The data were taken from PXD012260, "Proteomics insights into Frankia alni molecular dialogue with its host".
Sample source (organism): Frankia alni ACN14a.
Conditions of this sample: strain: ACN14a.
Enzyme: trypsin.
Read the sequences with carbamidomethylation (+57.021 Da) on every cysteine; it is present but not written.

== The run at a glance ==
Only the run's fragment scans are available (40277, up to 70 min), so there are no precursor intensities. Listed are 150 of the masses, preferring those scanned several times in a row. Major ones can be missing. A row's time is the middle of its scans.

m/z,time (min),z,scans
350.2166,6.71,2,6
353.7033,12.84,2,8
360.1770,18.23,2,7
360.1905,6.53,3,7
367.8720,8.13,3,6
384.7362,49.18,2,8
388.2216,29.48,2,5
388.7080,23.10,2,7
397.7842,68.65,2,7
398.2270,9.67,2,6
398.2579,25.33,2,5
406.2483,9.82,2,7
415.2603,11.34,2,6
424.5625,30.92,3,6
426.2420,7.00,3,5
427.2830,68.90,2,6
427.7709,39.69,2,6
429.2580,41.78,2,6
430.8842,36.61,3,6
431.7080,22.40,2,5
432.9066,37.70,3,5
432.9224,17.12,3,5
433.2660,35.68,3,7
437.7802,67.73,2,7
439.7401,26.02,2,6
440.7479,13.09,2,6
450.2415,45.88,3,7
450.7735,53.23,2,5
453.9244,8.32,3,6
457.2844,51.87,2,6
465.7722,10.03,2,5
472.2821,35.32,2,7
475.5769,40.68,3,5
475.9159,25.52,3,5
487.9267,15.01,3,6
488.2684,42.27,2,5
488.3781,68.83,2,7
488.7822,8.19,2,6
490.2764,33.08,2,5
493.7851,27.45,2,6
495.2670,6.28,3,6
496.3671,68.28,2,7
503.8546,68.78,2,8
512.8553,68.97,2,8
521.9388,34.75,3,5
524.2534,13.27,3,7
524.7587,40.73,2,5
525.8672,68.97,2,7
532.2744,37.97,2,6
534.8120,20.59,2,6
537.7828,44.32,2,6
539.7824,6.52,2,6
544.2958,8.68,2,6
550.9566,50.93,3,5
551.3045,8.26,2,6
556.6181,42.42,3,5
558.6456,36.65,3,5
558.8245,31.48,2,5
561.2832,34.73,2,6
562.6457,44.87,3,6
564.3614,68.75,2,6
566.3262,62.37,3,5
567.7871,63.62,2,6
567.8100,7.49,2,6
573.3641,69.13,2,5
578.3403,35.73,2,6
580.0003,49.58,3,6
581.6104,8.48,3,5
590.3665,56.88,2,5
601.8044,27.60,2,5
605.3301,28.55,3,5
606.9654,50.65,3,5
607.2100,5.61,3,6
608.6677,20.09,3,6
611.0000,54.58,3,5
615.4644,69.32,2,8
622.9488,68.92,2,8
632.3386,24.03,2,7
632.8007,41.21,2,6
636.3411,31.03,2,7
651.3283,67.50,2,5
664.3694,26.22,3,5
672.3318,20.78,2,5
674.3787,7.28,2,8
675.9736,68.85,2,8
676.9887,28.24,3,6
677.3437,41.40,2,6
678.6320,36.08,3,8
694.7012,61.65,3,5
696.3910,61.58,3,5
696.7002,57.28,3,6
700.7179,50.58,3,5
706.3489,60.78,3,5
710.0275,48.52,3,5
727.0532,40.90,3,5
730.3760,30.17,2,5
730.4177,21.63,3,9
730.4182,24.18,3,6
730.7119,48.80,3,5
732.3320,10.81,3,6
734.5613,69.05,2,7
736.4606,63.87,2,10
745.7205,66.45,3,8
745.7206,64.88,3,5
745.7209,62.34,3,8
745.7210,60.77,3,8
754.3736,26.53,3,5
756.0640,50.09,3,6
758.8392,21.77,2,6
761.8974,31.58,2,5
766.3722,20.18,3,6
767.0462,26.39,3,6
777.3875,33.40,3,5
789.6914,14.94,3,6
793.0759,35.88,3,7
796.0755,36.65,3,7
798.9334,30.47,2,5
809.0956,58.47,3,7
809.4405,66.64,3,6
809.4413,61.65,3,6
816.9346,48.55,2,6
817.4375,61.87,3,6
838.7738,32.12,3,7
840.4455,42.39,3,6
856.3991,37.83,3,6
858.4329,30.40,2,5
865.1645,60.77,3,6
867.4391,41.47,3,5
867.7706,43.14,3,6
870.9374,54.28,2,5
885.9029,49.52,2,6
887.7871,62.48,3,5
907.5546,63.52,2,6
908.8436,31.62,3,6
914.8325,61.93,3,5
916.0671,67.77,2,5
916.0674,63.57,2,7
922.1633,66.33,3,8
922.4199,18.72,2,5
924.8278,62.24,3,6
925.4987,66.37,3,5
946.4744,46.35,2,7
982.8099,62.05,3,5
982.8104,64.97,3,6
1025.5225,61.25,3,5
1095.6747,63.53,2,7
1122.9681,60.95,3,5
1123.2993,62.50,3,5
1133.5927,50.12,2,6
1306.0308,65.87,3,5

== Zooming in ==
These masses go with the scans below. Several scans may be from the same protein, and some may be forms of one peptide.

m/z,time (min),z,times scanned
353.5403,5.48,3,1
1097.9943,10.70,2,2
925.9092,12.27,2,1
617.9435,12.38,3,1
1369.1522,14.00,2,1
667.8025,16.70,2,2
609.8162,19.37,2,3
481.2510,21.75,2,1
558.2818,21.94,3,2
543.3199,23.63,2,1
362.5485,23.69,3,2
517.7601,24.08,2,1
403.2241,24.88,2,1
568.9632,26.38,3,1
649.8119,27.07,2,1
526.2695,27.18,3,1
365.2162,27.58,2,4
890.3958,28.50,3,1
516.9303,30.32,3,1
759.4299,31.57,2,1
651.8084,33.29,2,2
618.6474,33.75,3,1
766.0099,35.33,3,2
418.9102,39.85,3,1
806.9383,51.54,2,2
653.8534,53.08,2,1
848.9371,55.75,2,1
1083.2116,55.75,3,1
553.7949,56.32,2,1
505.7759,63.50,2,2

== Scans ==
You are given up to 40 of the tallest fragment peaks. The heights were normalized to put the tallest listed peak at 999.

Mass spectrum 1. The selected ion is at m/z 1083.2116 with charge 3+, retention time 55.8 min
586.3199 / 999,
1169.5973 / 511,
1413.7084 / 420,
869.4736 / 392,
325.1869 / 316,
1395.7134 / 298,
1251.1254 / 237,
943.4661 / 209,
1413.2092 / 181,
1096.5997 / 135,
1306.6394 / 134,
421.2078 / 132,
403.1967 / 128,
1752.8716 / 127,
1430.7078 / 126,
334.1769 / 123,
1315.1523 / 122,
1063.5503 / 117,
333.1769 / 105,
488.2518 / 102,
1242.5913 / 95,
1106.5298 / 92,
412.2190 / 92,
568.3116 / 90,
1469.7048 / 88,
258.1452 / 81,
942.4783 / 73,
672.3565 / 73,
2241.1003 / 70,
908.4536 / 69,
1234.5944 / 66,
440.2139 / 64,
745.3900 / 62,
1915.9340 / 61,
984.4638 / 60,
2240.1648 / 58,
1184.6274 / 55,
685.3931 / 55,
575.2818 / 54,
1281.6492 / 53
Call: YGLSPVQYPDFAALRGDPSDNLPSVPGVGEK with an M+2 precursor
Est. probability: 0.90
Ions assigned:
586.32 y(6)
1169.60 y(23)^2
1413.71 y(27)^2 isotope
869.47 y(9)
325.19 int. PVQ
1395.71 y(14)
1251.13 y(24)^2
1413.21 y(27)^2
1096.60 y(11)
1306.64 y(25)-NH3^2
421.21 b(4)
403.20 b(4)-H2O
334.18 b(3)
1315.15 y(25)^2
1063.55 y(21)^2
333.18 y(3)
488.25 int. PVQY
412.22 int. SPVQ
568.31 y(6)-H2O
258.15 y(2)-H2O
2241.10 y(22)
908.45 b(8)
440.21 int. DNLP
745.39 b(7)
685.39 y(7)

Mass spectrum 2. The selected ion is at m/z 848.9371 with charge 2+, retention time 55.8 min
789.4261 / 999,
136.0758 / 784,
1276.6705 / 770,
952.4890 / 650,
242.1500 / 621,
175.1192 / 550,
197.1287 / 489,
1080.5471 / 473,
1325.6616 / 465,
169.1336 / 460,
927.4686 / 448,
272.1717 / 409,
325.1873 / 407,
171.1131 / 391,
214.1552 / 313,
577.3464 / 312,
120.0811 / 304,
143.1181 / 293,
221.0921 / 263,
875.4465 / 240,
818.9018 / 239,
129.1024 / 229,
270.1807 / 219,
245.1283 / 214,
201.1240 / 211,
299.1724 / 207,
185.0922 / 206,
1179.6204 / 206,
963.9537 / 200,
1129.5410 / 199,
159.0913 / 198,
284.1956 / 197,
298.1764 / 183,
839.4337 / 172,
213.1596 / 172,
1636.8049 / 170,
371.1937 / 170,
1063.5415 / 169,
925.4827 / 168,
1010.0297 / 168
Call: YGLSPVQYPDFAALR
Est. probability: 0.99
Ions assigned:
789.43 y(7)
136.08 imm. Y
1276.67 y(11)
952.49 y(8)
175.12 y(1)
197.13 int. PV
1080.55 y(9)
169.13 int. PV-CO
325.19 int. PVQ
171.11 int. GL
577.35 y(5)
120.08 imm. F
143.12 int. GL-CO
221.09 b(2)
201.12 int. LS
185.09 int. SP
1179.62 y(10)
298.18 int. LSP

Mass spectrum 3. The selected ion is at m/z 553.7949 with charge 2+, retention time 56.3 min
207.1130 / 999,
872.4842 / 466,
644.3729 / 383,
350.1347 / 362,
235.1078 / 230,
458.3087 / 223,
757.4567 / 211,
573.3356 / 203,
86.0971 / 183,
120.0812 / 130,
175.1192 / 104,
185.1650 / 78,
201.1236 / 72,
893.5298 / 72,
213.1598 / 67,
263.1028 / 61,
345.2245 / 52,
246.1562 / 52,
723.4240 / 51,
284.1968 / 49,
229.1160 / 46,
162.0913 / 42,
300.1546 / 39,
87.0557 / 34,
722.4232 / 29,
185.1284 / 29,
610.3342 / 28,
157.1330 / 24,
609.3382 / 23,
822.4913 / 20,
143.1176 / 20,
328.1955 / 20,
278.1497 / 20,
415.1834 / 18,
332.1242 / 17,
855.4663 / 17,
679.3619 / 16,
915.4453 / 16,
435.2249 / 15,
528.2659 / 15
Call: SFDLADLVAR
Est. probability: 0.99
Ions assigned:
207.11 a(2)
872.48 y(8)
644.37 y(6)
350.13 b(3)
235.11 b(2)
458.31 y(4)
757.46 y(7)
573.34 y(5)
86.10 imm. L/I
120.08 imm. F
175.12 y(1)
185.17 int. LV-CO
201.12 int. DL-CO
213.16 int. LV
263.10 int. FD
345.22 y(3)
246.16 y(2)
284.20 int. LVA
229.12 int. DL
300.15 int. DLA
185.13 int. LA
157.13 int. LA-CO
328.20 y(3)-NH3
415.18 int. DLAD
332.12 b(3)-H2O

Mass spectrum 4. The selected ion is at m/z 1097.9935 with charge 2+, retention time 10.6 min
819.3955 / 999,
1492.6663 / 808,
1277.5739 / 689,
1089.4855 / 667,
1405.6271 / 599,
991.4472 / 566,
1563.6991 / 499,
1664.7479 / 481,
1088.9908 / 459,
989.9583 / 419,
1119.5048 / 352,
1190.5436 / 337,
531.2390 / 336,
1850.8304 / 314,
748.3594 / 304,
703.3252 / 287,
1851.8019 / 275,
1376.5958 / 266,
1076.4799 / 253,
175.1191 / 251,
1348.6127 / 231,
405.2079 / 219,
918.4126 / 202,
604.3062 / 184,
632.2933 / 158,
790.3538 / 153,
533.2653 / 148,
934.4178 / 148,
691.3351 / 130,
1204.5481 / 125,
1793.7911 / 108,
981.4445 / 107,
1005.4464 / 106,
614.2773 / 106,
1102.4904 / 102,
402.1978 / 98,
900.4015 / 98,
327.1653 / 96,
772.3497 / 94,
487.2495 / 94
Call: TDKGETASGASAQGDAGSAQTER
Est. probability: 0.99
Ions assigned:
819.40 y(8)
1492.67 y(16)
1277.57 y(13)
1089.49 prec-NH3^2
1405.63 y(15)
991.45 y(10)
1563.70 y(17)
1664.75 y(18)
1088.99 prec-H2O^2
989.96 y(21)^2
1119.50 y(11)
1190.54 y(12)
531.24 b(5)
1850.83 y(20)
748.36 y(7)
703.33 b(7)
1376.60 b(15)
1076.48 b(12)
175.12 y(1)
1348.61 y(14)
405.21 y(3)
918.41 b(10)
604.31 y(5)
632.29 b(6)
790.35 b(8)
533.27 y(4)
934.42 y(9)
691.34 y(6)
1204.55 b(13)
1793.79 y(19)
981.44 y(21)-NH3^2
1005.45 b(11)
614.28 b(6)-H2O
1102.49 y(11)-NH3
402.20 b(4)
900.40 b(10)-H2O
327.17 b(3)-H2O
772.35 b(8)-H2O

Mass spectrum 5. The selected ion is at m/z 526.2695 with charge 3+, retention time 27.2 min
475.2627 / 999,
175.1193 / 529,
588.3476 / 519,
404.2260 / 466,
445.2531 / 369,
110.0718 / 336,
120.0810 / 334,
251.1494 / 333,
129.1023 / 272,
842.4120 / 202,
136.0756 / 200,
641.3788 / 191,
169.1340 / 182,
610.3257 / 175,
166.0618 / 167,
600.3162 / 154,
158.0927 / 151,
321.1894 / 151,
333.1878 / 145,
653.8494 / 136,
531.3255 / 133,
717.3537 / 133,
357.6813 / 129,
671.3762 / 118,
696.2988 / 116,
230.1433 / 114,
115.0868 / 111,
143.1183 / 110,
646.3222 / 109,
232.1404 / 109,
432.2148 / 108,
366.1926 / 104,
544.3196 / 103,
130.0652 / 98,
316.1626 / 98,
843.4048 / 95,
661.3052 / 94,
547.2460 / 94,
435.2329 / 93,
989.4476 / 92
Call: IHTTFNQM[+15.9949]IAATGR
Est. probability: 0.99
Ions assigned:
475.26 y(5)
175.12 y(1)
588.35 y(6)
404.23 y(4)
110.07 imm. H
120.08 imm. F
251.15 b(2)
842.41 b(7)
600.32 b(5)
158.09 y(1)-NH3
333.19 y(3)
357.68 b(6)^2
232.14 y(2)
316.16 y(3)-NH3
435.23 b(4)-H2O
989.45 b(8)

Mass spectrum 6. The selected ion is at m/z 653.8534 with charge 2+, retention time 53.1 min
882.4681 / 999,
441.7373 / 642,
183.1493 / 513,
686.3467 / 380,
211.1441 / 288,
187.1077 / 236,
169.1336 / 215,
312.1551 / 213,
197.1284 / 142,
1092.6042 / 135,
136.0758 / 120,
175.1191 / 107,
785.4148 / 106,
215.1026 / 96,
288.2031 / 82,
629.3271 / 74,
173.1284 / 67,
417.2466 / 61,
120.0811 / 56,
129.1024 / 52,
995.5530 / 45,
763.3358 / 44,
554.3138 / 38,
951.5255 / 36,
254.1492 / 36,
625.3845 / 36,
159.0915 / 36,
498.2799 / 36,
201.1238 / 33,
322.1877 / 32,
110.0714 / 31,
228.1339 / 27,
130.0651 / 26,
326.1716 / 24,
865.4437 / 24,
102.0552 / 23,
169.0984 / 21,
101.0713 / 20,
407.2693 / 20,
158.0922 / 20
Call: DVPLPVGPDELR
Est. probability: 0.99
Ions assigned:
882.47 y(8)
441.74 y(8)^2
183.15 int. PL-CO
686.35 y(6)
211.14 int. PL
187.11 a(2)
169.13 int. VP-CO
312.16 b(3)
197.13 int. VP
1092.60 y(10)
175.12 y(1)
785.41 y(7)
215.10 b(2)
288.20 y(2)
629.33 y(5)
417.25 y(3)
995.55 y(9)
254.15 int. PVG
498.28 y(9)^2
865.44 y(8)-NH3
102.06 imm. E
158.09 y(1)-NH3

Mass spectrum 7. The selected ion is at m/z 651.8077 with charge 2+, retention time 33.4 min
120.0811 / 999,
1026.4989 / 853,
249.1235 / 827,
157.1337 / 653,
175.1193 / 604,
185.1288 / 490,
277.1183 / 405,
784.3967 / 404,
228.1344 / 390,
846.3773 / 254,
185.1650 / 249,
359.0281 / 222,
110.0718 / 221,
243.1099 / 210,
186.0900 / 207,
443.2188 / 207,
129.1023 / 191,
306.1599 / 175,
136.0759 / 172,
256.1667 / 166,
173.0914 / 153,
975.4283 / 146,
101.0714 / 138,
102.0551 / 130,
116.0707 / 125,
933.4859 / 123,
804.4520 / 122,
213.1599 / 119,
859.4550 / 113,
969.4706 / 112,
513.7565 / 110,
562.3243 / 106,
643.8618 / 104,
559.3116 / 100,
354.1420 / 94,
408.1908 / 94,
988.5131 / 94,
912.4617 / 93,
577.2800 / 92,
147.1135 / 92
Call: FEGGQMPLHMR
Est. probability: 0.99
Ions assigned:
120.08 imm. F
1026.50 y(9)
249.12 a(2)
175.12 y(1)
277.12 b(2)
784.40 y(6)
110.07 imm. H
243.11 int. GGQ
443.22 y(3)
306.16 y(2)
101.07 imm. Q
102.06 imm. E
969.47 y(8)
513.76 y(9)^2
912.46 y(7)

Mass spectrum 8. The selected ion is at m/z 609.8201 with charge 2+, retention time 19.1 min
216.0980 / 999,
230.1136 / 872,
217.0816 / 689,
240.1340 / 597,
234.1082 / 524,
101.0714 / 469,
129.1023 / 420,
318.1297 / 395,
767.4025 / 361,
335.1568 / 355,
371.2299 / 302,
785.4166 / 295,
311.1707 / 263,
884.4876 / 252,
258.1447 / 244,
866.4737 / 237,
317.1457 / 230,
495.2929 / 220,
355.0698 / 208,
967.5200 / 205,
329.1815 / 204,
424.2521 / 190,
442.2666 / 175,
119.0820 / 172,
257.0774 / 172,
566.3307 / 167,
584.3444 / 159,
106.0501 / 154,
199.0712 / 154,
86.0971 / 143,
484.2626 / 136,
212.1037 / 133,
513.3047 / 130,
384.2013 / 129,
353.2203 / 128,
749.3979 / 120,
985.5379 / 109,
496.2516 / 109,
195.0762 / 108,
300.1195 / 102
Call: EKIAAAGGSVTQS
Est. probability: 0.99
Ions assigned:
216.10 y(2)-H2O
230.11 int. TQ
217.08 y(2)-NH3
240.13 b(2)-H2O
234.11 y(2)
101.07 imm. Q
318.13 y(3)-NH3
767.40 b(9)-H2O
335.16 y(3)
371.23 b(3)
785.42 b(9)
311.17 int. VTQ-H2O
884.49 b(10)
258.14 b(2)
866.47 b(10)-H2O
317.15 y(3)-H2O
495.29 b(5)-H2O
967.52 b(11)-H2O
329.18 int. VTQ
424.25 b(4)-H2O
442.27 b(4)
566.33 b(6)-H2O
584.34 b(6)
106.05 y(1)
86.10 imm. L/I
484.26 b(11)-H2O^2
212.10 int. TQ-H2O
513.30 b(5)
353.22 b(3)-H2O
985.54 b(11)

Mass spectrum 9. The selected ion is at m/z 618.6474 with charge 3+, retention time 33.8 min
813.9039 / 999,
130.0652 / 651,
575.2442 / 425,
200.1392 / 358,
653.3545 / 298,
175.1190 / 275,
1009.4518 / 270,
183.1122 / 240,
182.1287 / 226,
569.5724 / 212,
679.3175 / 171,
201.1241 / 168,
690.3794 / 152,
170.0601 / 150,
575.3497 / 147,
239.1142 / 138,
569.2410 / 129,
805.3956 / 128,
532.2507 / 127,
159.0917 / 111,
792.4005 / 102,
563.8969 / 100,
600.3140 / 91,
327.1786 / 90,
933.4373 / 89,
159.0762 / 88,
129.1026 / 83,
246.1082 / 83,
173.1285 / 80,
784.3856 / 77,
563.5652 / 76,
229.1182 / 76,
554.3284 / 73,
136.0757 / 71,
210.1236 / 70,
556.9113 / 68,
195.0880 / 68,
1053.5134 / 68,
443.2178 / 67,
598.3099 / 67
Against scan 7, the neutral mass is about 551.32 Da heavier. Shared peaks include that scan's y(1), y(3) and y(6).
Call: QVPARFEGGQMPLHMR
Est. probability: 0.90
Ions assigned:
813.90 y(14)^2
200.14 a(2)
653.35 y(5)
175.12 y(1)
805.40 y(14)-NH3^2
327.18 y(5)^2
784.39 y(6)
210.12 b(2)-H2O
1053.51 b(10)-NH3
443.22 y(3)

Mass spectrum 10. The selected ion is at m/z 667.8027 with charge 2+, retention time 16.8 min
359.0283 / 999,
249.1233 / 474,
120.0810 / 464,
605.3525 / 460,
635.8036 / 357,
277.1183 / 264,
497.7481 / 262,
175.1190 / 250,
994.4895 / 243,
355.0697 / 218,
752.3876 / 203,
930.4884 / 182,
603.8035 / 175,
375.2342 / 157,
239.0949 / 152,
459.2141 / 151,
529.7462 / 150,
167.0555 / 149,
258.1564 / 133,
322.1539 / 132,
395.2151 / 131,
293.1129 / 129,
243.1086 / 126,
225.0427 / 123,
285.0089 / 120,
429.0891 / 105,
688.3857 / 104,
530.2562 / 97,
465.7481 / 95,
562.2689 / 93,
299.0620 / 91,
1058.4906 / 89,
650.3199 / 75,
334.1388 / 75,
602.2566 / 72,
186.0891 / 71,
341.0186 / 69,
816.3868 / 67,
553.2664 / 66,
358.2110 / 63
Relative to scan 7, this peptide measures about 31.99 Da heavier. Recurring here: scan 7's b(2) and y(1). Shifted by that mass, divided by the ion's charge: that scan's y(6) to 816.39, y(9) to 1058.49, y(9)^2 to 529.75.
Call: FEGGQM[+15.9949]PLHM[+15.9949]R
Est. probability: 0.99
Ions assigned:
249.12 a(2)
120.08 imm. F
605.35 y(5)-CH4SO
635.80 prec-CH4SO^2
277.12 b(2)
497.75 y(9)-CH4SO^2
175.12 y(1)
994.49 y(9)-CH4SO
752.39 y(6)-CH4SO
459.21 y(3)
529.75 y(9)^2
258.16 y(2)-CH4SO
322.15 y(2)
395.22 y(3)-CH4SO
243.11 int. GGQ
1058.49 y(9)
334.14 b(3)
602.26 b(6)-CH4SO
816.39 y(6)

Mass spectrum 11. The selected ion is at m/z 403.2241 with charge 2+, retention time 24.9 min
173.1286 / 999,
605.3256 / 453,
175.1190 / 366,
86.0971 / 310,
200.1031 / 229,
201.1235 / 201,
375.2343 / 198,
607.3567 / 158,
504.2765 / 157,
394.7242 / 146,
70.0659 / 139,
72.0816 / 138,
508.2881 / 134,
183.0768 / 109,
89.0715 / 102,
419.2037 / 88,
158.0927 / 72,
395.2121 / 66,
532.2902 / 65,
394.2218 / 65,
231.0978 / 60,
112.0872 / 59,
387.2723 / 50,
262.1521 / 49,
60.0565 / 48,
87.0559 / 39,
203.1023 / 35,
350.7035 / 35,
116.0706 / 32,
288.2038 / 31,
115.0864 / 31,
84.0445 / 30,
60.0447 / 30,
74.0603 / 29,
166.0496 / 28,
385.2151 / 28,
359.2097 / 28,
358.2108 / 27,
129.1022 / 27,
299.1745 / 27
Call: SLTELSR
Est. probability: 0.99
Ions assigned:
173.13 a(2)
605.33 y(5)
175.12 y(1)
86.10 imm. L/I
201.12 b(2)
375.23 y(3)
504.28 y(4)
158.09 y(1)-NH3
394.22 prec-H2O^2
231.10 int. TE
112.09 imm. R-NH3
262.15 y(2)
203.10 int. TE-CO
350.70 y(6)-H2O^2
84.04 imm. E-H2O
60.04 a(1)
74.06 imm. T
358.21 y(3)-NH3

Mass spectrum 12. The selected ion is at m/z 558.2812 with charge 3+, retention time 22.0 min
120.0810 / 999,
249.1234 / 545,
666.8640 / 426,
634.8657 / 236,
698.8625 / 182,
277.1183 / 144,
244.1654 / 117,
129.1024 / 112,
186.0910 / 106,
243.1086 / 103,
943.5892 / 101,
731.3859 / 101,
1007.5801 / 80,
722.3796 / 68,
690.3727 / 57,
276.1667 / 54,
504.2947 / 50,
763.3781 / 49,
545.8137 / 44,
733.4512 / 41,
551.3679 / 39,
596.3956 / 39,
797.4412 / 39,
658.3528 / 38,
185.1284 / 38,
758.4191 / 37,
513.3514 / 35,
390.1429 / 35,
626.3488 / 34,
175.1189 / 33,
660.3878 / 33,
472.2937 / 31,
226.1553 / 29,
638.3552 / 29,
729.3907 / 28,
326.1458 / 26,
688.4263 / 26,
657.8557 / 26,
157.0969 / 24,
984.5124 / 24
Against scan 10, the neutral mass is about 338.23 Da heavier. Recurring here: that scan's b(2). Shifted by that mass, divided by the ion's charge: scan 10's y(1) to 513.35 (y(4) here), y(2) to 660.39 (y(5) here), y(3) to 797.44 (y(6) here), y(9)^2 to 698.86 (y(12)^2 here).
Call: FEGGQM[+15.9949]PLHM[+15.9949]RLPK
Est. probability: 0.99
Ions assigned:
120.08 imm. F
249.12 a(2)
666.86 y(12)-CH4SO^2
698.86 y(12)^2
277.12 b(2)
244.17 y(2)
129.10 y(1)-H2O
243.11 int. GGQ
943.59 y(8)-CH4SO
731.39 y(13)-CH4SO^2
1007.58 y(8)
504.29 y(8)^2
763.38 y(13)^2
733.45 y(6)-CH4SO
797.44 y(6)
513.35 y(4)
390.14 int. GGQM[+15.9949]
660.39 y(5)
472.29 y(8)-CH4SO^2
226.16 y(2)-H2O

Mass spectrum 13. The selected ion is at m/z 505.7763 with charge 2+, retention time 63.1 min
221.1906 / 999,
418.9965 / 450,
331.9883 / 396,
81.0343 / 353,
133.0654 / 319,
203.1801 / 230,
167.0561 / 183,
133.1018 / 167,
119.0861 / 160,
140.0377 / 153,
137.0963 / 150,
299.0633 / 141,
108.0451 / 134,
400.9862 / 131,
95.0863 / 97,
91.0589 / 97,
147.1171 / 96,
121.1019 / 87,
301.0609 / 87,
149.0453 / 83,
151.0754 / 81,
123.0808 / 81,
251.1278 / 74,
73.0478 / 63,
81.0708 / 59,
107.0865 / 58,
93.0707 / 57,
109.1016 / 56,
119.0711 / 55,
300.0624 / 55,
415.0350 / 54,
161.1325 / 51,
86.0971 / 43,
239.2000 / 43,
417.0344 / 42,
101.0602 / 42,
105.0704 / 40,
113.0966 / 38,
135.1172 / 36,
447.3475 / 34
Call: unidentified

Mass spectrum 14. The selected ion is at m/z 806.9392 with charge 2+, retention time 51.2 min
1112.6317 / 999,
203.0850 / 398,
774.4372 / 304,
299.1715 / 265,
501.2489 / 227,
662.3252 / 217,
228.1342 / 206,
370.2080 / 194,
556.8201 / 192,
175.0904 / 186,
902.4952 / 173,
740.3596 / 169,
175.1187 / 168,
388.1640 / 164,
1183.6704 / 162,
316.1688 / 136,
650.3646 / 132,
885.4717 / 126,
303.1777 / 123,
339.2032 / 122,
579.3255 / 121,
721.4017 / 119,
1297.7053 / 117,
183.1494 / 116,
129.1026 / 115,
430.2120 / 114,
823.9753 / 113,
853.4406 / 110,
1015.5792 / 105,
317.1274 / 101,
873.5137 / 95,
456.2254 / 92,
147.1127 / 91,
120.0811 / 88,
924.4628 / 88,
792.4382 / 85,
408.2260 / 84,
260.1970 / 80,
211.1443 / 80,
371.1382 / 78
Call: MALNAPIQGSAADIIK
Est. probability: 0.99
Ions assigned:
1112.63 y(11)
203.09 b(2)
774.44 y(8)
299.17 int. ALN
501.25 b(5)
228.13 int. LN
370.21 int. ALNA
556.82 y(11)^2
175.09 a(2)
902.50 y(9)
1183.67 y(12)
316.17 b(3)
885.47 y(9)-NH3
339.20 int. PIQ
1297.71 y(13)
183.15 int. PI-CO
129.10 y(1)-H2O
430.21 b(4)
1015.58 y(10)
147.11 y(1)
260.20 y(2)
211.14 int. PI

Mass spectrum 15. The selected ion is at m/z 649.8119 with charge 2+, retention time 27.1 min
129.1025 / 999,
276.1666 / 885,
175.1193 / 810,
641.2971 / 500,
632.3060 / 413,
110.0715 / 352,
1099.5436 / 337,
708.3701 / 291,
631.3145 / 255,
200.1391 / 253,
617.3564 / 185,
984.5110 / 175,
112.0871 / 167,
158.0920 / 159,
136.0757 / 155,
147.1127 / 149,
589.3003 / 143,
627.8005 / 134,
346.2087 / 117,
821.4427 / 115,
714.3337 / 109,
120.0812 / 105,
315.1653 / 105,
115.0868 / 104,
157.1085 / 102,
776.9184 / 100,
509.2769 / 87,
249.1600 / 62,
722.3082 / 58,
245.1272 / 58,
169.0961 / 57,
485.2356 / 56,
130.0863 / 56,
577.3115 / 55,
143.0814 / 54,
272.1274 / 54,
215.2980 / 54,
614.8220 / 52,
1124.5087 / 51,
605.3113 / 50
Call: RDGYTETMLGR
Est. probability: 0.60
Ions assigned:
175.12 y(1)
641.30 prec-NH3^2
112.09 imm. R-NH3
158.09 y(1)-NH3
136.08 imm. Y
157.11 y(1)-H2O
722.31 b(6)
577.31 y(5)
1124.51 b(10)
Probable co-eluting peptide: AKDYLAQYGAAK (2+), giving y(1) 147.11, b(2) 200.14, b(3) 315.17, y(4) 346.21, y(7) 708.37, y(9) 984.51, y(10) 1099.54

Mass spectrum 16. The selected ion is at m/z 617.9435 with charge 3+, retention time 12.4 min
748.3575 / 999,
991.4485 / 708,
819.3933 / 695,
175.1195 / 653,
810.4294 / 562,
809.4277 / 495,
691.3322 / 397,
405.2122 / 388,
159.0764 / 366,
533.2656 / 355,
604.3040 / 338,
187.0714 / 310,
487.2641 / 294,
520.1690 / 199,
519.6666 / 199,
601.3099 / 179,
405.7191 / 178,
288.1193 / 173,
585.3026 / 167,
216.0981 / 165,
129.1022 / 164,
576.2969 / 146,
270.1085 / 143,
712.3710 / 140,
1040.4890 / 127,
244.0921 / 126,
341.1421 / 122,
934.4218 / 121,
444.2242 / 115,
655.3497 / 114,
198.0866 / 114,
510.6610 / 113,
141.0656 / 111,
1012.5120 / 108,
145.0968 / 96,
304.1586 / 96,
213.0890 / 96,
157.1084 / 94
Call: GETASGASAQGDAGSAQTER with an M+1 precursor
Est. probability: 0.99
Ions assigned:
748.36 y(7)
991.45 y(10)
819.39 y(8)
175.12 y(1)
691.33 y(6)
405.21 y(3)
159.08 a(2)
533.27 y(4)
604.30 y(5)
187.07 b(2)
288.12 b(3)
216.10 int. ASG
270.11 b(3)-H2O
244.09 int. GDA
341.14 b(4)-H2O
934.42 y(9)
198.09 int. ASG-H2O
304.16 y(2)
157.11 y(1)-H2O

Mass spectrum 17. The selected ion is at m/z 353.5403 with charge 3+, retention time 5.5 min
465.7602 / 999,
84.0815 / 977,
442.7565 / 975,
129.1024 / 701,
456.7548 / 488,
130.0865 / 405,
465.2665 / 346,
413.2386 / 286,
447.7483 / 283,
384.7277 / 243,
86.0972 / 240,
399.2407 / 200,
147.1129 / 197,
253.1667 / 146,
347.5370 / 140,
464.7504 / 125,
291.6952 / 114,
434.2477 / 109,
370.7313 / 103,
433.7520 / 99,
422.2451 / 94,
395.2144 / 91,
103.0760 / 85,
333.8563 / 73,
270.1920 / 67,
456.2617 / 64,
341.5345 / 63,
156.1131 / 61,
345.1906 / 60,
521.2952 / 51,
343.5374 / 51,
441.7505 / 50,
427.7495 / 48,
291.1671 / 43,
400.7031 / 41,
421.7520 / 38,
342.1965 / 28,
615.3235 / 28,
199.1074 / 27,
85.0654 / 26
Call: IRVGRGEGSK
Est. probability: 0.99
Ions assigned:
84.08 imm. K-NH3
129.10 y(1)-H2O
456.75 b(9)^2
130.09 y(1)-NH3
413.24 b(8)^2
447.75 b(9)-H2O^2
384.73 b(7)^2
86.10 imm. L/I
147.11 y(1)
253.17 b(2)-NH3
347.54 prec-H2O^3
464.75 y(9)-NH3^2
291.70 b(5)^2
395.21 y(8)^2
270.19 b(2)
291.17 y(3)
615.32 y(6)-H2O

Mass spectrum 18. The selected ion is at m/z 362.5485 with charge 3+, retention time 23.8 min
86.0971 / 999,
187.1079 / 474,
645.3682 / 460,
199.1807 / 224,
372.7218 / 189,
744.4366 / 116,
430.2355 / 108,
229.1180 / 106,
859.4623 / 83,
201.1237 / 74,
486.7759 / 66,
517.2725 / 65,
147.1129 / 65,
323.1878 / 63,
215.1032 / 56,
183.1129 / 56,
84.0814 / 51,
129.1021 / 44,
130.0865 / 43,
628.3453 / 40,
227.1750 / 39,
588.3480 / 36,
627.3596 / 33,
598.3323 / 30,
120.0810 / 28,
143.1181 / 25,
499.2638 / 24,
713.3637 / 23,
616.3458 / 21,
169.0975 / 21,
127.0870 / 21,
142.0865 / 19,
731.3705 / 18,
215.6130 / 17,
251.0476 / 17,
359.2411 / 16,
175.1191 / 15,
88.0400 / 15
Call: ILDVGGRVEK
Est. probability: 0.99
Ions assigned:
86.10 imm. L/I
187.11 int. DV-CO
645.37 y(6)
199.18 a(2)
372.72 y(7)^2
744.44 y(7)
430.24 y(8)^2
229.12 int. LD
859.46 y(8)
201.12 int. LD-CO
486.78 y(9)^2
147.11 y(1)
323.19 y(6)^2
215.10 int. DV
84.08 imm. K-NH3
129.10 y(1)-H2O
130.09 y(1)-NH3
628.35 y(6)-NH3
227.18 b(2)
588.35 y(5)
627.36 y(6)-H2O
88.04 imm. D

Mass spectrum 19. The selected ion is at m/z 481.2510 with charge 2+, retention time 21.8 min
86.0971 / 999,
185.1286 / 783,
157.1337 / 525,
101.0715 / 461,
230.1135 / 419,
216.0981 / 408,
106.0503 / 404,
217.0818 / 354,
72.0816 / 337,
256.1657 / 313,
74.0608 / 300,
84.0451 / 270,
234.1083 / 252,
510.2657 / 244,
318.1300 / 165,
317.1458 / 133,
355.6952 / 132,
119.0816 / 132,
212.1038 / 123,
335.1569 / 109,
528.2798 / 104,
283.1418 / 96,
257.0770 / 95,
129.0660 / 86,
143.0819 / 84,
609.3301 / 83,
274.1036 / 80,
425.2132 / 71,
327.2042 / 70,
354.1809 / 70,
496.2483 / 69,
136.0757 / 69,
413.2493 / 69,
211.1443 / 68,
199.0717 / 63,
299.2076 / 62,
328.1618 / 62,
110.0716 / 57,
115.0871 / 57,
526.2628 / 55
Relative to scan 8, the neutral mass is about 257.14 Da lighter. Recurring here: that scan's y(1), y(2) and y(3). Moved by the same mass: scan 8's b(4) to 185.13 (b(2) here), b(5) to 256.17 (b(3) here), b(6) to 327.20 (b(4) here), b(9) to 528.28 (b(7) here).
Call: IAAAGGSVTQS
Est. probability: 0.99
Ions assigned:
86.10 imm. L/I
185.13 b(2)
157.13 a(2)
101.07 imm. Q
230.11 int. TQ
216.10 y(2)-H2O
106.05 y(1)
217.08 y(2)-NH3
72.08 imm. V
256.17 b(3)
74.06 imm. T
84.05 imm. Q-NH3
234.11 y(2)
510.27 b(7)-H2O
318.13 y(3)-NH3
317.15 y(3)-H2O
212.10 int. TQ-H2O
335.16 y(3)
528.28 b(7)
129.07 int. AG
143.08 int. AA
609.33 b(8)-H2O
327.20 b(4)
299.21 a(4)
115.09 int. AA-CO

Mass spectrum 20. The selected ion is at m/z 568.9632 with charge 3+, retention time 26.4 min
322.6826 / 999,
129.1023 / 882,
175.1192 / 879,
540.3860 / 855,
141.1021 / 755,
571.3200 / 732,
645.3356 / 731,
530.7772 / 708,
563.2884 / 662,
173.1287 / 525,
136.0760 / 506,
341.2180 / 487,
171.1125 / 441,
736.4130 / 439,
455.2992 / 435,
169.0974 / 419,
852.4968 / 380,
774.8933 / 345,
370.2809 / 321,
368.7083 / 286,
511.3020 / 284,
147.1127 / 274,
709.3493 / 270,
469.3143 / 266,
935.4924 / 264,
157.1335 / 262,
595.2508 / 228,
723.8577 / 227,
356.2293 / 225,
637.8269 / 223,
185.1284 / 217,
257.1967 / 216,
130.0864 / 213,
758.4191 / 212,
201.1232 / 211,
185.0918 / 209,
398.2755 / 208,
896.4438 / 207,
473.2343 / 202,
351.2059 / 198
Call: RYLPDLTSDNAQRR
Est. probability: 0.90
Ions assigned:
322.68 y(5)^2
175.12 y(1)
645.34 b(5)
530.78 y(9)^2
563.29 prec-NH3^3
136.08 imm. Y
774.89 y(13)^2
758.42 b(6)

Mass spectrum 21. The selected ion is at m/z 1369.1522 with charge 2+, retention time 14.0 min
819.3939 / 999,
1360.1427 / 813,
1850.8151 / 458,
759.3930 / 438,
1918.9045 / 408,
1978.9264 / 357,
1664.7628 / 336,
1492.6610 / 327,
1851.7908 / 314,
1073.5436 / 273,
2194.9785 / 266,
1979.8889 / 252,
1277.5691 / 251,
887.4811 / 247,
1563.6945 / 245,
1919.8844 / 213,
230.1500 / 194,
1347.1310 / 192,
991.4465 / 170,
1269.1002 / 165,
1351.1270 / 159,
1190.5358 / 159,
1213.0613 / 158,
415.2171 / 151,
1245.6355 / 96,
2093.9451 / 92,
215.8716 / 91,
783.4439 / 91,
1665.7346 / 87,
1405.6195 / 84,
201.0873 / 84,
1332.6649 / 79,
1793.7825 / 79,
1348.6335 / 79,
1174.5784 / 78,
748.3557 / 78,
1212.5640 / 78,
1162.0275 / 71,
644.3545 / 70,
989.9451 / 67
Compared with scan 4, the neutral mass is about 542.32 Da heavier. The peaks in common include that scan's y(14), y(15), y(16), y(17), y(18), y(19), y(20) and y(21)^2. Moved by the same mass: scan 4's b(5) to 1073.54 (b(10) here), b(7) to 1245.64 (b(12) here), b(8) to 1332.66 (b(13) here), b(15) to 1918.90 (b(20) here).
Call: AELTKTDKGETASGASAQGDAGSAQTER
Est. probability: 0.99
Ions assigned:
819.39 y(8)
1360.14 prec-H2O^2
1850.82 y(20)
759.39 b(7)
1918.90 b(20)
1978.93 y(21)
1664.76 y(18)
1492.66 y(16)
1073.54 b(10)
2194.98 y(23)
1277.57 y(13)
887.48 b(8)
1563.69 y(17)
230.15 int. TK
991.45 y(10)
1269.10 y(26)^2
1190.54 y(12)
1213.06 y(25)^2 isotope
415.22 b(4)
1245.64 b(12)
2093.95 y(22)
1405.62 y(15)
201.09 b(2)
1332.66 b(13)
1793.78 y(19)
1348.63 y(14)
1174.58 b(11)
748.36 y(7)
1212.56 y(25)^2
1162.03 y(24)^2
644.35 b(6)
989.95 y(21)^2

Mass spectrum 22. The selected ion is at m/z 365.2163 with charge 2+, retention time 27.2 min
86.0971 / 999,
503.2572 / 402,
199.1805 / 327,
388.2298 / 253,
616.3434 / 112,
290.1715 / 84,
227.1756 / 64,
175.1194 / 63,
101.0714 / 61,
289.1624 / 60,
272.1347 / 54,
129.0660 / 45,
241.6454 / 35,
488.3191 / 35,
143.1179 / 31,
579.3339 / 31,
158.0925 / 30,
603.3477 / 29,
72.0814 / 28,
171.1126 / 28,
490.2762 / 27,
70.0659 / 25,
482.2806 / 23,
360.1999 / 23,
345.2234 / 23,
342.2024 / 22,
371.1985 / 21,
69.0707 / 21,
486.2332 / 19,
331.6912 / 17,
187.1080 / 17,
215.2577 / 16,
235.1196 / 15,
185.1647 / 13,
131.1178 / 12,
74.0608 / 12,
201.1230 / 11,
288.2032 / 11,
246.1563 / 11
Compared with scan 18, the neutral mass is about 356.21 Da lighter. Shared peaks include that scan's b(2). Moved by the same mass: scan 18's y(6) to 289.16 (y(3) here), y(7) to 388.23 (y(4) here), y(8) to 503.26 (y(5) here).
Call: ILDVGGR
Est. probability: 0.99
Ions assigned:
86.10 imm. L/I
503.26 y(5)
199.18 a(2)
388.23 y(4)
616.34 y(6)
227.18 b(2)
175.12 y(1)
289.16 y(3)
272.13 y(3)-NH3
158.09 y(1)-NH3
72.08 imm. V
342.20 b(3)
486.23 y(5)-NH3

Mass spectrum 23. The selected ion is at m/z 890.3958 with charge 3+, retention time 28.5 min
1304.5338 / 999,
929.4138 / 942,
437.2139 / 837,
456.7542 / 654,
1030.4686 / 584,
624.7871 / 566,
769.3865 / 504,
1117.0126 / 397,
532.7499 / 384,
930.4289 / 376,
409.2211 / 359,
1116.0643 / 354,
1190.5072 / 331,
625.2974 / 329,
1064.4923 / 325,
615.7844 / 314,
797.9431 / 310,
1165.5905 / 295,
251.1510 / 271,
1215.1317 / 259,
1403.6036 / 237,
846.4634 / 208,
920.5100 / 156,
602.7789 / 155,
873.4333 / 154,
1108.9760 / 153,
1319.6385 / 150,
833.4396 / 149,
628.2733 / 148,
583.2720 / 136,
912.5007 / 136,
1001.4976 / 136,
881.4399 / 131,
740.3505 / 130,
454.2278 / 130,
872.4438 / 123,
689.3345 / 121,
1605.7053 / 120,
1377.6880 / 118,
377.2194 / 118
Call: ADIHPTYHETTVNCTCGSTFTTR
Est. probability: 0.90
Ions assigned:
1304.53 y(11)
929.41 y(8)
437.21 b(4)
1030.47 y(9)
624.79 b(11)-H2O^2
769.39 y(7)
1117.01 y(19)^2
532.75 b(9)^2
409.22 a(4)
1190.51 y(10)
1064.49 b(9)
251.15 int. IH
1403.60 y(12)
628.27 int. PTYHE
583.27 b(10)^2
740.35 b(13)^2
1605.71 y(14)
377.22 y(3)

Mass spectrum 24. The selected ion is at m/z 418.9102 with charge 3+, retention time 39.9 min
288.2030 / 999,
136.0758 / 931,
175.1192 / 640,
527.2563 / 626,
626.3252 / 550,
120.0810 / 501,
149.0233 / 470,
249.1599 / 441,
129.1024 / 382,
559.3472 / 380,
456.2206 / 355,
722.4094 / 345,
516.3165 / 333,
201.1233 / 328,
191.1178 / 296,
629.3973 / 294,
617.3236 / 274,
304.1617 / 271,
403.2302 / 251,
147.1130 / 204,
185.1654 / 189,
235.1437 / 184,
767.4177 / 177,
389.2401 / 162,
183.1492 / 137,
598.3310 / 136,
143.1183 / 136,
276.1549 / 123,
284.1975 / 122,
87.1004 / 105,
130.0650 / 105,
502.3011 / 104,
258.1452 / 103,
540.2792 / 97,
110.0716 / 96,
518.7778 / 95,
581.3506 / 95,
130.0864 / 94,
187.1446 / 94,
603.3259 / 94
Call: SRPDAVILDIR
Est. probability: 0.99
Ions assigned:
288.20 y(2)
175.12 y(1)
527.26 b(5)
626.33 b(6)
456.22 b(4)
516.32 y(4)
629.40 y(5)
403.23 y(3)
598.33 a(6)
284.20 int. AVI

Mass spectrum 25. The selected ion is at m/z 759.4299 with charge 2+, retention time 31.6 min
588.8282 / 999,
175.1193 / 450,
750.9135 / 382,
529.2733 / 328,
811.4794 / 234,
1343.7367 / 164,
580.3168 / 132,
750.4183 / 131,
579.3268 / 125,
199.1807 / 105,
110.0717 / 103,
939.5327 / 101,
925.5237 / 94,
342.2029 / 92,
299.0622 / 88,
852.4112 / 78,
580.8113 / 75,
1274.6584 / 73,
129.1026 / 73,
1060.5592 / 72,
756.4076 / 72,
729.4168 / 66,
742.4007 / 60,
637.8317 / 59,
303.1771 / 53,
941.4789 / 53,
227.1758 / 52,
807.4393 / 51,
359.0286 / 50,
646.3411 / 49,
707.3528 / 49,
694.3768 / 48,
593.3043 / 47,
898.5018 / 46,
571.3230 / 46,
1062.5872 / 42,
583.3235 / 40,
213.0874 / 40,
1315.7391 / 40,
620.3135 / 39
Against scan 18, the neutral mass is about 432.22 Da heavier. The peaks in common include that scan's b(2). Shifted by that mass, divided by the ion's charge: that scan's y(1) to 579.33 (y(4) here), y(7)^2 to 588.83 (y(10)^2 here), y(8)^2 to 646.34 (y(11)^2 here).
Call: ILDVGGRVEKFER
Est. probability: 0.90
Ions assigned:
588.83 y(10)^2
175.12 y(1)
750.91 prec-NH3^2
1343.74 b(12)
580.32 y(10)-NH3^2
750.42 prec-H2O^2
579.33 y(4)
199.18 a(2)
939.53 b(9)
342.20 b(3)
1274.66 y(11)-NH3
1060.56 y(9)-NH3
637.83 y(11)-NH3^2
227.18 b(2)
807.44 y(6)
646.34 y(11)^2
1315.74 a(12)

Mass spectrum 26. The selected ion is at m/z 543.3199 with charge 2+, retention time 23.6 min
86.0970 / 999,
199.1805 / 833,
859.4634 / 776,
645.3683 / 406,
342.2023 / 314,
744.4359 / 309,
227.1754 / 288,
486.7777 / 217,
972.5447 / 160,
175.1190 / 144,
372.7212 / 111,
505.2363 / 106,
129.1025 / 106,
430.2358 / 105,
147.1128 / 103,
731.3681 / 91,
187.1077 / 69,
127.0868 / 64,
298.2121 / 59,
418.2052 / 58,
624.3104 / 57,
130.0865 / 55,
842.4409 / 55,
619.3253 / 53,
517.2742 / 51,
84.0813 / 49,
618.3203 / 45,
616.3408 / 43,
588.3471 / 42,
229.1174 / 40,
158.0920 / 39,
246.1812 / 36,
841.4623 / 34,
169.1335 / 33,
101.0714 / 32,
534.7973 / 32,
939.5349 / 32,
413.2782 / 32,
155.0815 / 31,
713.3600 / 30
Same neutral mass as scan 18, in a different charge state and at about the same time. The peaks in common include scan 18's y(1), y(5), y(6), y(7), y(7)^2, y(8), y(8)^2 and y(9)^2.
Call: ILDVGGRVEK
Est. probability: 0.99
Ions assigned:
86.10 imm. L/I
199.18 a(2)
859.46 y(8)
645.37 y(6)
342.20 b(3)
744.44 y(7)
227.18 b(2)
486.78 y(9)^2
972.54 y(9)
372.72 y(7)^2
129.10 y(1)-H2O
430.24 y(8)^2
147.11 y(1)
130.09 y(1)-NH3
842.44 y(8)-NH3
84.08 imm. K-NH3
588.35 y(5)
229.12 int. LD
939.53 b(9)

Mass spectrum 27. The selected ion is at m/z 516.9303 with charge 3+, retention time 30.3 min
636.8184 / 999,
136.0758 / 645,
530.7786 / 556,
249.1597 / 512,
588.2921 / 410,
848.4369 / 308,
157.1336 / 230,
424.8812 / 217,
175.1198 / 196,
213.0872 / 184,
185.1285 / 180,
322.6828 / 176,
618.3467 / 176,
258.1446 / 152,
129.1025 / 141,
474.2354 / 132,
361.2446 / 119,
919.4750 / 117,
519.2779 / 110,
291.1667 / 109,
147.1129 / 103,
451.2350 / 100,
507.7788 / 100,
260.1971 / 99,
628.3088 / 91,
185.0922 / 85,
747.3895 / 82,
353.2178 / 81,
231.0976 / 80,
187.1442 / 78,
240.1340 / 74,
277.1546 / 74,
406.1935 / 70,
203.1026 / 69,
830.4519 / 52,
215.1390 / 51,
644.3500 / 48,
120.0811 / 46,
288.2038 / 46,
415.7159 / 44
Against scan 20, this peptide measures about 156.10 Da lighter. Shared peaks include that scan's y(1), y(5)^2 and y(9)^2.
Call: YLPDLTSDNAQRR
Est. probability: 0.99
Ions assigned:
636.82 y(11)^2
136.08 imm. Y
530.78 y(9)^2
249.16 a(2)
588.29 y(10)^2
424.88 y(11)^3
175.12 y(1)
213.09 int. PD
322.68 y(5)^2
474.24 y(8)^2
628.31 y(11)-NH3^2
185.09 int. PD-CO
187.14 int. LT-CO
277.15 b(2)
215.14 int. LT
Probable co-eluting peptide: LATEVLDGSK (2+), giving y(1) 147.11, b(2) 185.13, y(3) 291.17, y(4) 406.19, y(5) 519.28, y(6) 618.35, y(7) 747.39, y(8) 848.44, y(9) 919.48

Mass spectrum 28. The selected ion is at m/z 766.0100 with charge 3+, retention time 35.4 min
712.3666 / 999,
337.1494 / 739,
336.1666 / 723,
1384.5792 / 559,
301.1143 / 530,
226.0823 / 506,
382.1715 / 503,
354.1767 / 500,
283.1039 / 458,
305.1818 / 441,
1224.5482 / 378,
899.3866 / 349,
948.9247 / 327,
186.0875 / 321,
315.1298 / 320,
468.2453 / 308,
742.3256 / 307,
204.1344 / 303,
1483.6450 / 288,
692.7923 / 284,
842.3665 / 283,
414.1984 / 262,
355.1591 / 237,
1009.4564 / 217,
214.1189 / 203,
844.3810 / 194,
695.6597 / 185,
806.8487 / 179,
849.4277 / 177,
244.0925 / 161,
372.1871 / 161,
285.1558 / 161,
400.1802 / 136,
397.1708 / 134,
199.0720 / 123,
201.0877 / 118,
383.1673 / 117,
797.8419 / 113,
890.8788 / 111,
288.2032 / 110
Call: ENGVVNAEVCSQCHPFYTGK
Est. probability: 0.99
Ions assigned:
712.37 y(6)
1384.58 y(11)
301.11 b(3)
226.08 b(2)-H2O
382.17 b(4)-H2O
283.10 b(3)-H2O
305.18 y(3)
1224.55 y(10)
899.39 y(15)^2
948.92 y(16)^2
186.09 int. NA
315.13 int. NAE
468.25 y(4)
742.33 y(12)^2
204.13 y(2)
1483.65 y(12)
692.79 y(11)^2
842.37 y(14)^2
414.20 int. VNAE
1009.46 y(8)
214.12 int. VN
806.85 y(13)^2
849.43 y(7)
244.09 b(2)
372.19 a(4)
285.16 int. VNA
400.18 b(4)
201.09 int. AE
797.84 y(13)-H2O^2
890.88 y(15)-NH3^2

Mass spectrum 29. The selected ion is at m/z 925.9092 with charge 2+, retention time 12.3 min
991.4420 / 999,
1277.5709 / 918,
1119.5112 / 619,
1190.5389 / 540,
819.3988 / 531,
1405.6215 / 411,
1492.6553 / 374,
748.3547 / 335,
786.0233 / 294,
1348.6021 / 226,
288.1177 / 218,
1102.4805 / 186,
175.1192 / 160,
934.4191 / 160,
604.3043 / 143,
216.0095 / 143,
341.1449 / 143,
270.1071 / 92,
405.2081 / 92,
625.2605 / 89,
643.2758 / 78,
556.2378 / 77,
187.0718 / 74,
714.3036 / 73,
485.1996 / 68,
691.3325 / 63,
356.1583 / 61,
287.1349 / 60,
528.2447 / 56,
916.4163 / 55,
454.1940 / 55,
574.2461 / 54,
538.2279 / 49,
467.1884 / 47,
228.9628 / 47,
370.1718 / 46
Against scan 4, this peptide measures about 344.17 Da lighter. Shared peaks include that scan's y(9), y(10), y(11), y(12), y(13), y(14), y(15) and y(16). Shifted by that mass: that scan's b(5) to 187.07 (b(2) here), b(6) to 288.12 (b(3) here), b(10) to 574.25 (b(7) here).
Call: GETASGASAQGDAGSAQTER
Est. probability: 0.99
Ions assigned:
991.44 y(10)
1277.57 y(13)
1119.51 y(11)
1190.54 y(12)
819.40 y(8)
1405.62 y(15)
1492.66 y(16)
748.35 y(7)
1348.60 y(14)
288.12 b(3)
1102.48 y(11)-NH3
175.12 y(1)
934.42 y(9)
604.30 y(5)
341.14 b(4)-H2O
270.11 b(3)-H2O
405.21 y(3)
643.28 b(8)-H2O
556.24 b(7)-H2O
187.07 b(2)
714.30 b(9)-H2O
485.20 b(6)-H2O
691.33 y(6)
287.13 y(2)-NH3
916.42 y(9)-H2O
574.25 b(7)

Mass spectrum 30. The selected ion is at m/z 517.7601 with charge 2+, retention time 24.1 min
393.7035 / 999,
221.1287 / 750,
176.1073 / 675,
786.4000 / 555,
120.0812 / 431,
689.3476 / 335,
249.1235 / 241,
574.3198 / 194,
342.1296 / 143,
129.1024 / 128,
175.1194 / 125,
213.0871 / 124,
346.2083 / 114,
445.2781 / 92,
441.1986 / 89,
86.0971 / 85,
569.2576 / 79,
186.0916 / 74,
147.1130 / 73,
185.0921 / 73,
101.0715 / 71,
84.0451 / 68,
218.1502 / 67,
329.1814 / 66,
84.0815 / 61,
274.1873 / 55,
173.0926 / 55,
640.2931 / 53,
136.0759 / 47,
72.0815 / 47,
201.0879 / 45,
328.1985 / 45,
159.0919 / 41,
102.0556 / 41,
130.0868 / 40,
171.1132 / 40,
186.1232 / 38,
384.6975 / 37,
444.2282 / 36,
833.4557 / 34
Call: FTPDEVQAK
Est. probability: 0.99
Ions assigned:
393.70 y(7)^2
221.13 a(2)
786.40 y(7)
120.08 imm. F
689.35 y(6)
249.12 b(2)
574.32 y(5)
342.13 int. PDE
129.10 y(1)-H2O
213.09 int. PD
346.21 y(3)
445.28 y(4)
441.20 int. PDEV
569.26 int. PDEVQ
147.11 y(1)
185.09 int. PD-CO
101.07 imm. Q
84.05 imm. E-H2O
218.15 y(2)
329.18 y(3)-NH3
84.08 imm. K-NH3
640.29 int. PDEVQA
72.08 imm. V
328.20 y(3)-H2O
102.06 imm. E
130.09 y(1)-NH3
384.70 y(7)-H2O^2
444.23 y(8)^2

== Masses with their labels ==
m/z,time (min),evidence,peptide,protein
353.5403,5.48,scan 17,IRVGRGEGSK,rplO
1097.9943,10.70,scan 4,TDKGETASGASAQGDAGSAQTER,rplO
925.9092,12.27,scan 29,GETASGASAQGDAGSAQTER,rplO
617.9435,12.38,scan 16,GETASGASAQGDAGSAQTER with an M+1 precursor,rplO
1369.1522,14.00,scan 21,AELTKTDKGETASGASAQGDAGSAQTER,rplO
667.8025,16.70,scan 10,FEGGQM[+15.9949]PLHM[+15.9949]R,rplO
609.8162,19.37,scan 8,EKIAAAGGSVTQS,rplO
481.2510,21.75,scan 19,IAAAGGSVTQS,rplO
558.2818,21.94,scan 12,FEGGQM[+15.9949]PLHM[+15.9949]RLPK,rplO
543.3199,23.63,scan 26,ILDVGGRVEK,rpmE
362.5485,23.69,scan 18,ILDVGGRVEK,rpmE
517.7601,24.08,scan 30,FTPDEVQAK,polA
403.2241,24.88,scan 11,SLTELSR,polA
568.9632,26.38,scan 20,RYLPDLTSDNAQRR,polA
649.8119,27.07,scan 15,RDGYTETMLGR (uncertain),"polA, if the peptide is right"
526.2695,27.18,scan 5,IHTTFNQM[+15.9949]IAATGR,polA
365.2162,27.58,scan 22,ILDVGGR,rpmE
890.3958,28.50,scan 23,ADIHPTYHETTVNCTCGSTFTTR,rpmE
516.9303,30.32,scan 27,YLPDLTSDNAQRR,polA
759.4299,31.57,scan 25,ILDVGGRVEKFER,rpmE
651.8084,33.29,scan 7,FEGGQMPLHMR,rplO
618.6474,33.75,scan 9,QVPARFEGGQMPLHMR,rplO
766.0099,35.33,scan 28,ENGVVNAEVCSQCHPFYTGK,rpmE
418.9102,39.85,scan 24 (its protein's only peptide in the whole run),SRPDAVILDIR,Two-component system response regulator (Partial match) (Q0RUE7) (rests on one peptide)
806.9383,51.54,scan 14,MALNAPIQGSAADIIK,polA
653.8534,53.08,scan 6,DVPLPVGPDELR,polA
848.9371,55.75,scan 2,YGLSPVQYPDFAALR,polA
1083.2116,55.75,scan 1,YGLSPVQYPDFAALRGDPSDNLPSVPGVGEK with an M+2 precursor,polA
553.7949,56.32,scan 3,SFDLADLVAR,polA
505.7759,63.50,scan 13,not assigned,-

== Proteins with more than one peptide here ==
- Scans 1, 2, 3, 5, 6, 11, 14, 20, 27 and 30: 10 peptides of DNA polymerase I (polA, Q0RGY0). These scans cover residues 157-196, 238-256, 415-424, 609-622, 778-791 and 797-812 of its 884 residues. Scan 15 may belong here too.
- Scans 4, 7, 8, 9, 10, 12, 16, 17, 19, 21 and 29: 9 peptides of Large ribosomal subunit protein uL15 (rplO, Q0RRQ2). These scans cover residues 2-29, 49-58, 74-92 and 164-176 of its 176 residues.
- Scans 18, 22, 23, 25, 26 and 28: 5 peptides of Large ribosomal subunit protein bL31 (rpmE, Q0RD99). These scans cover residues 3-25, 29-48 and 51-63 of its 78 residues.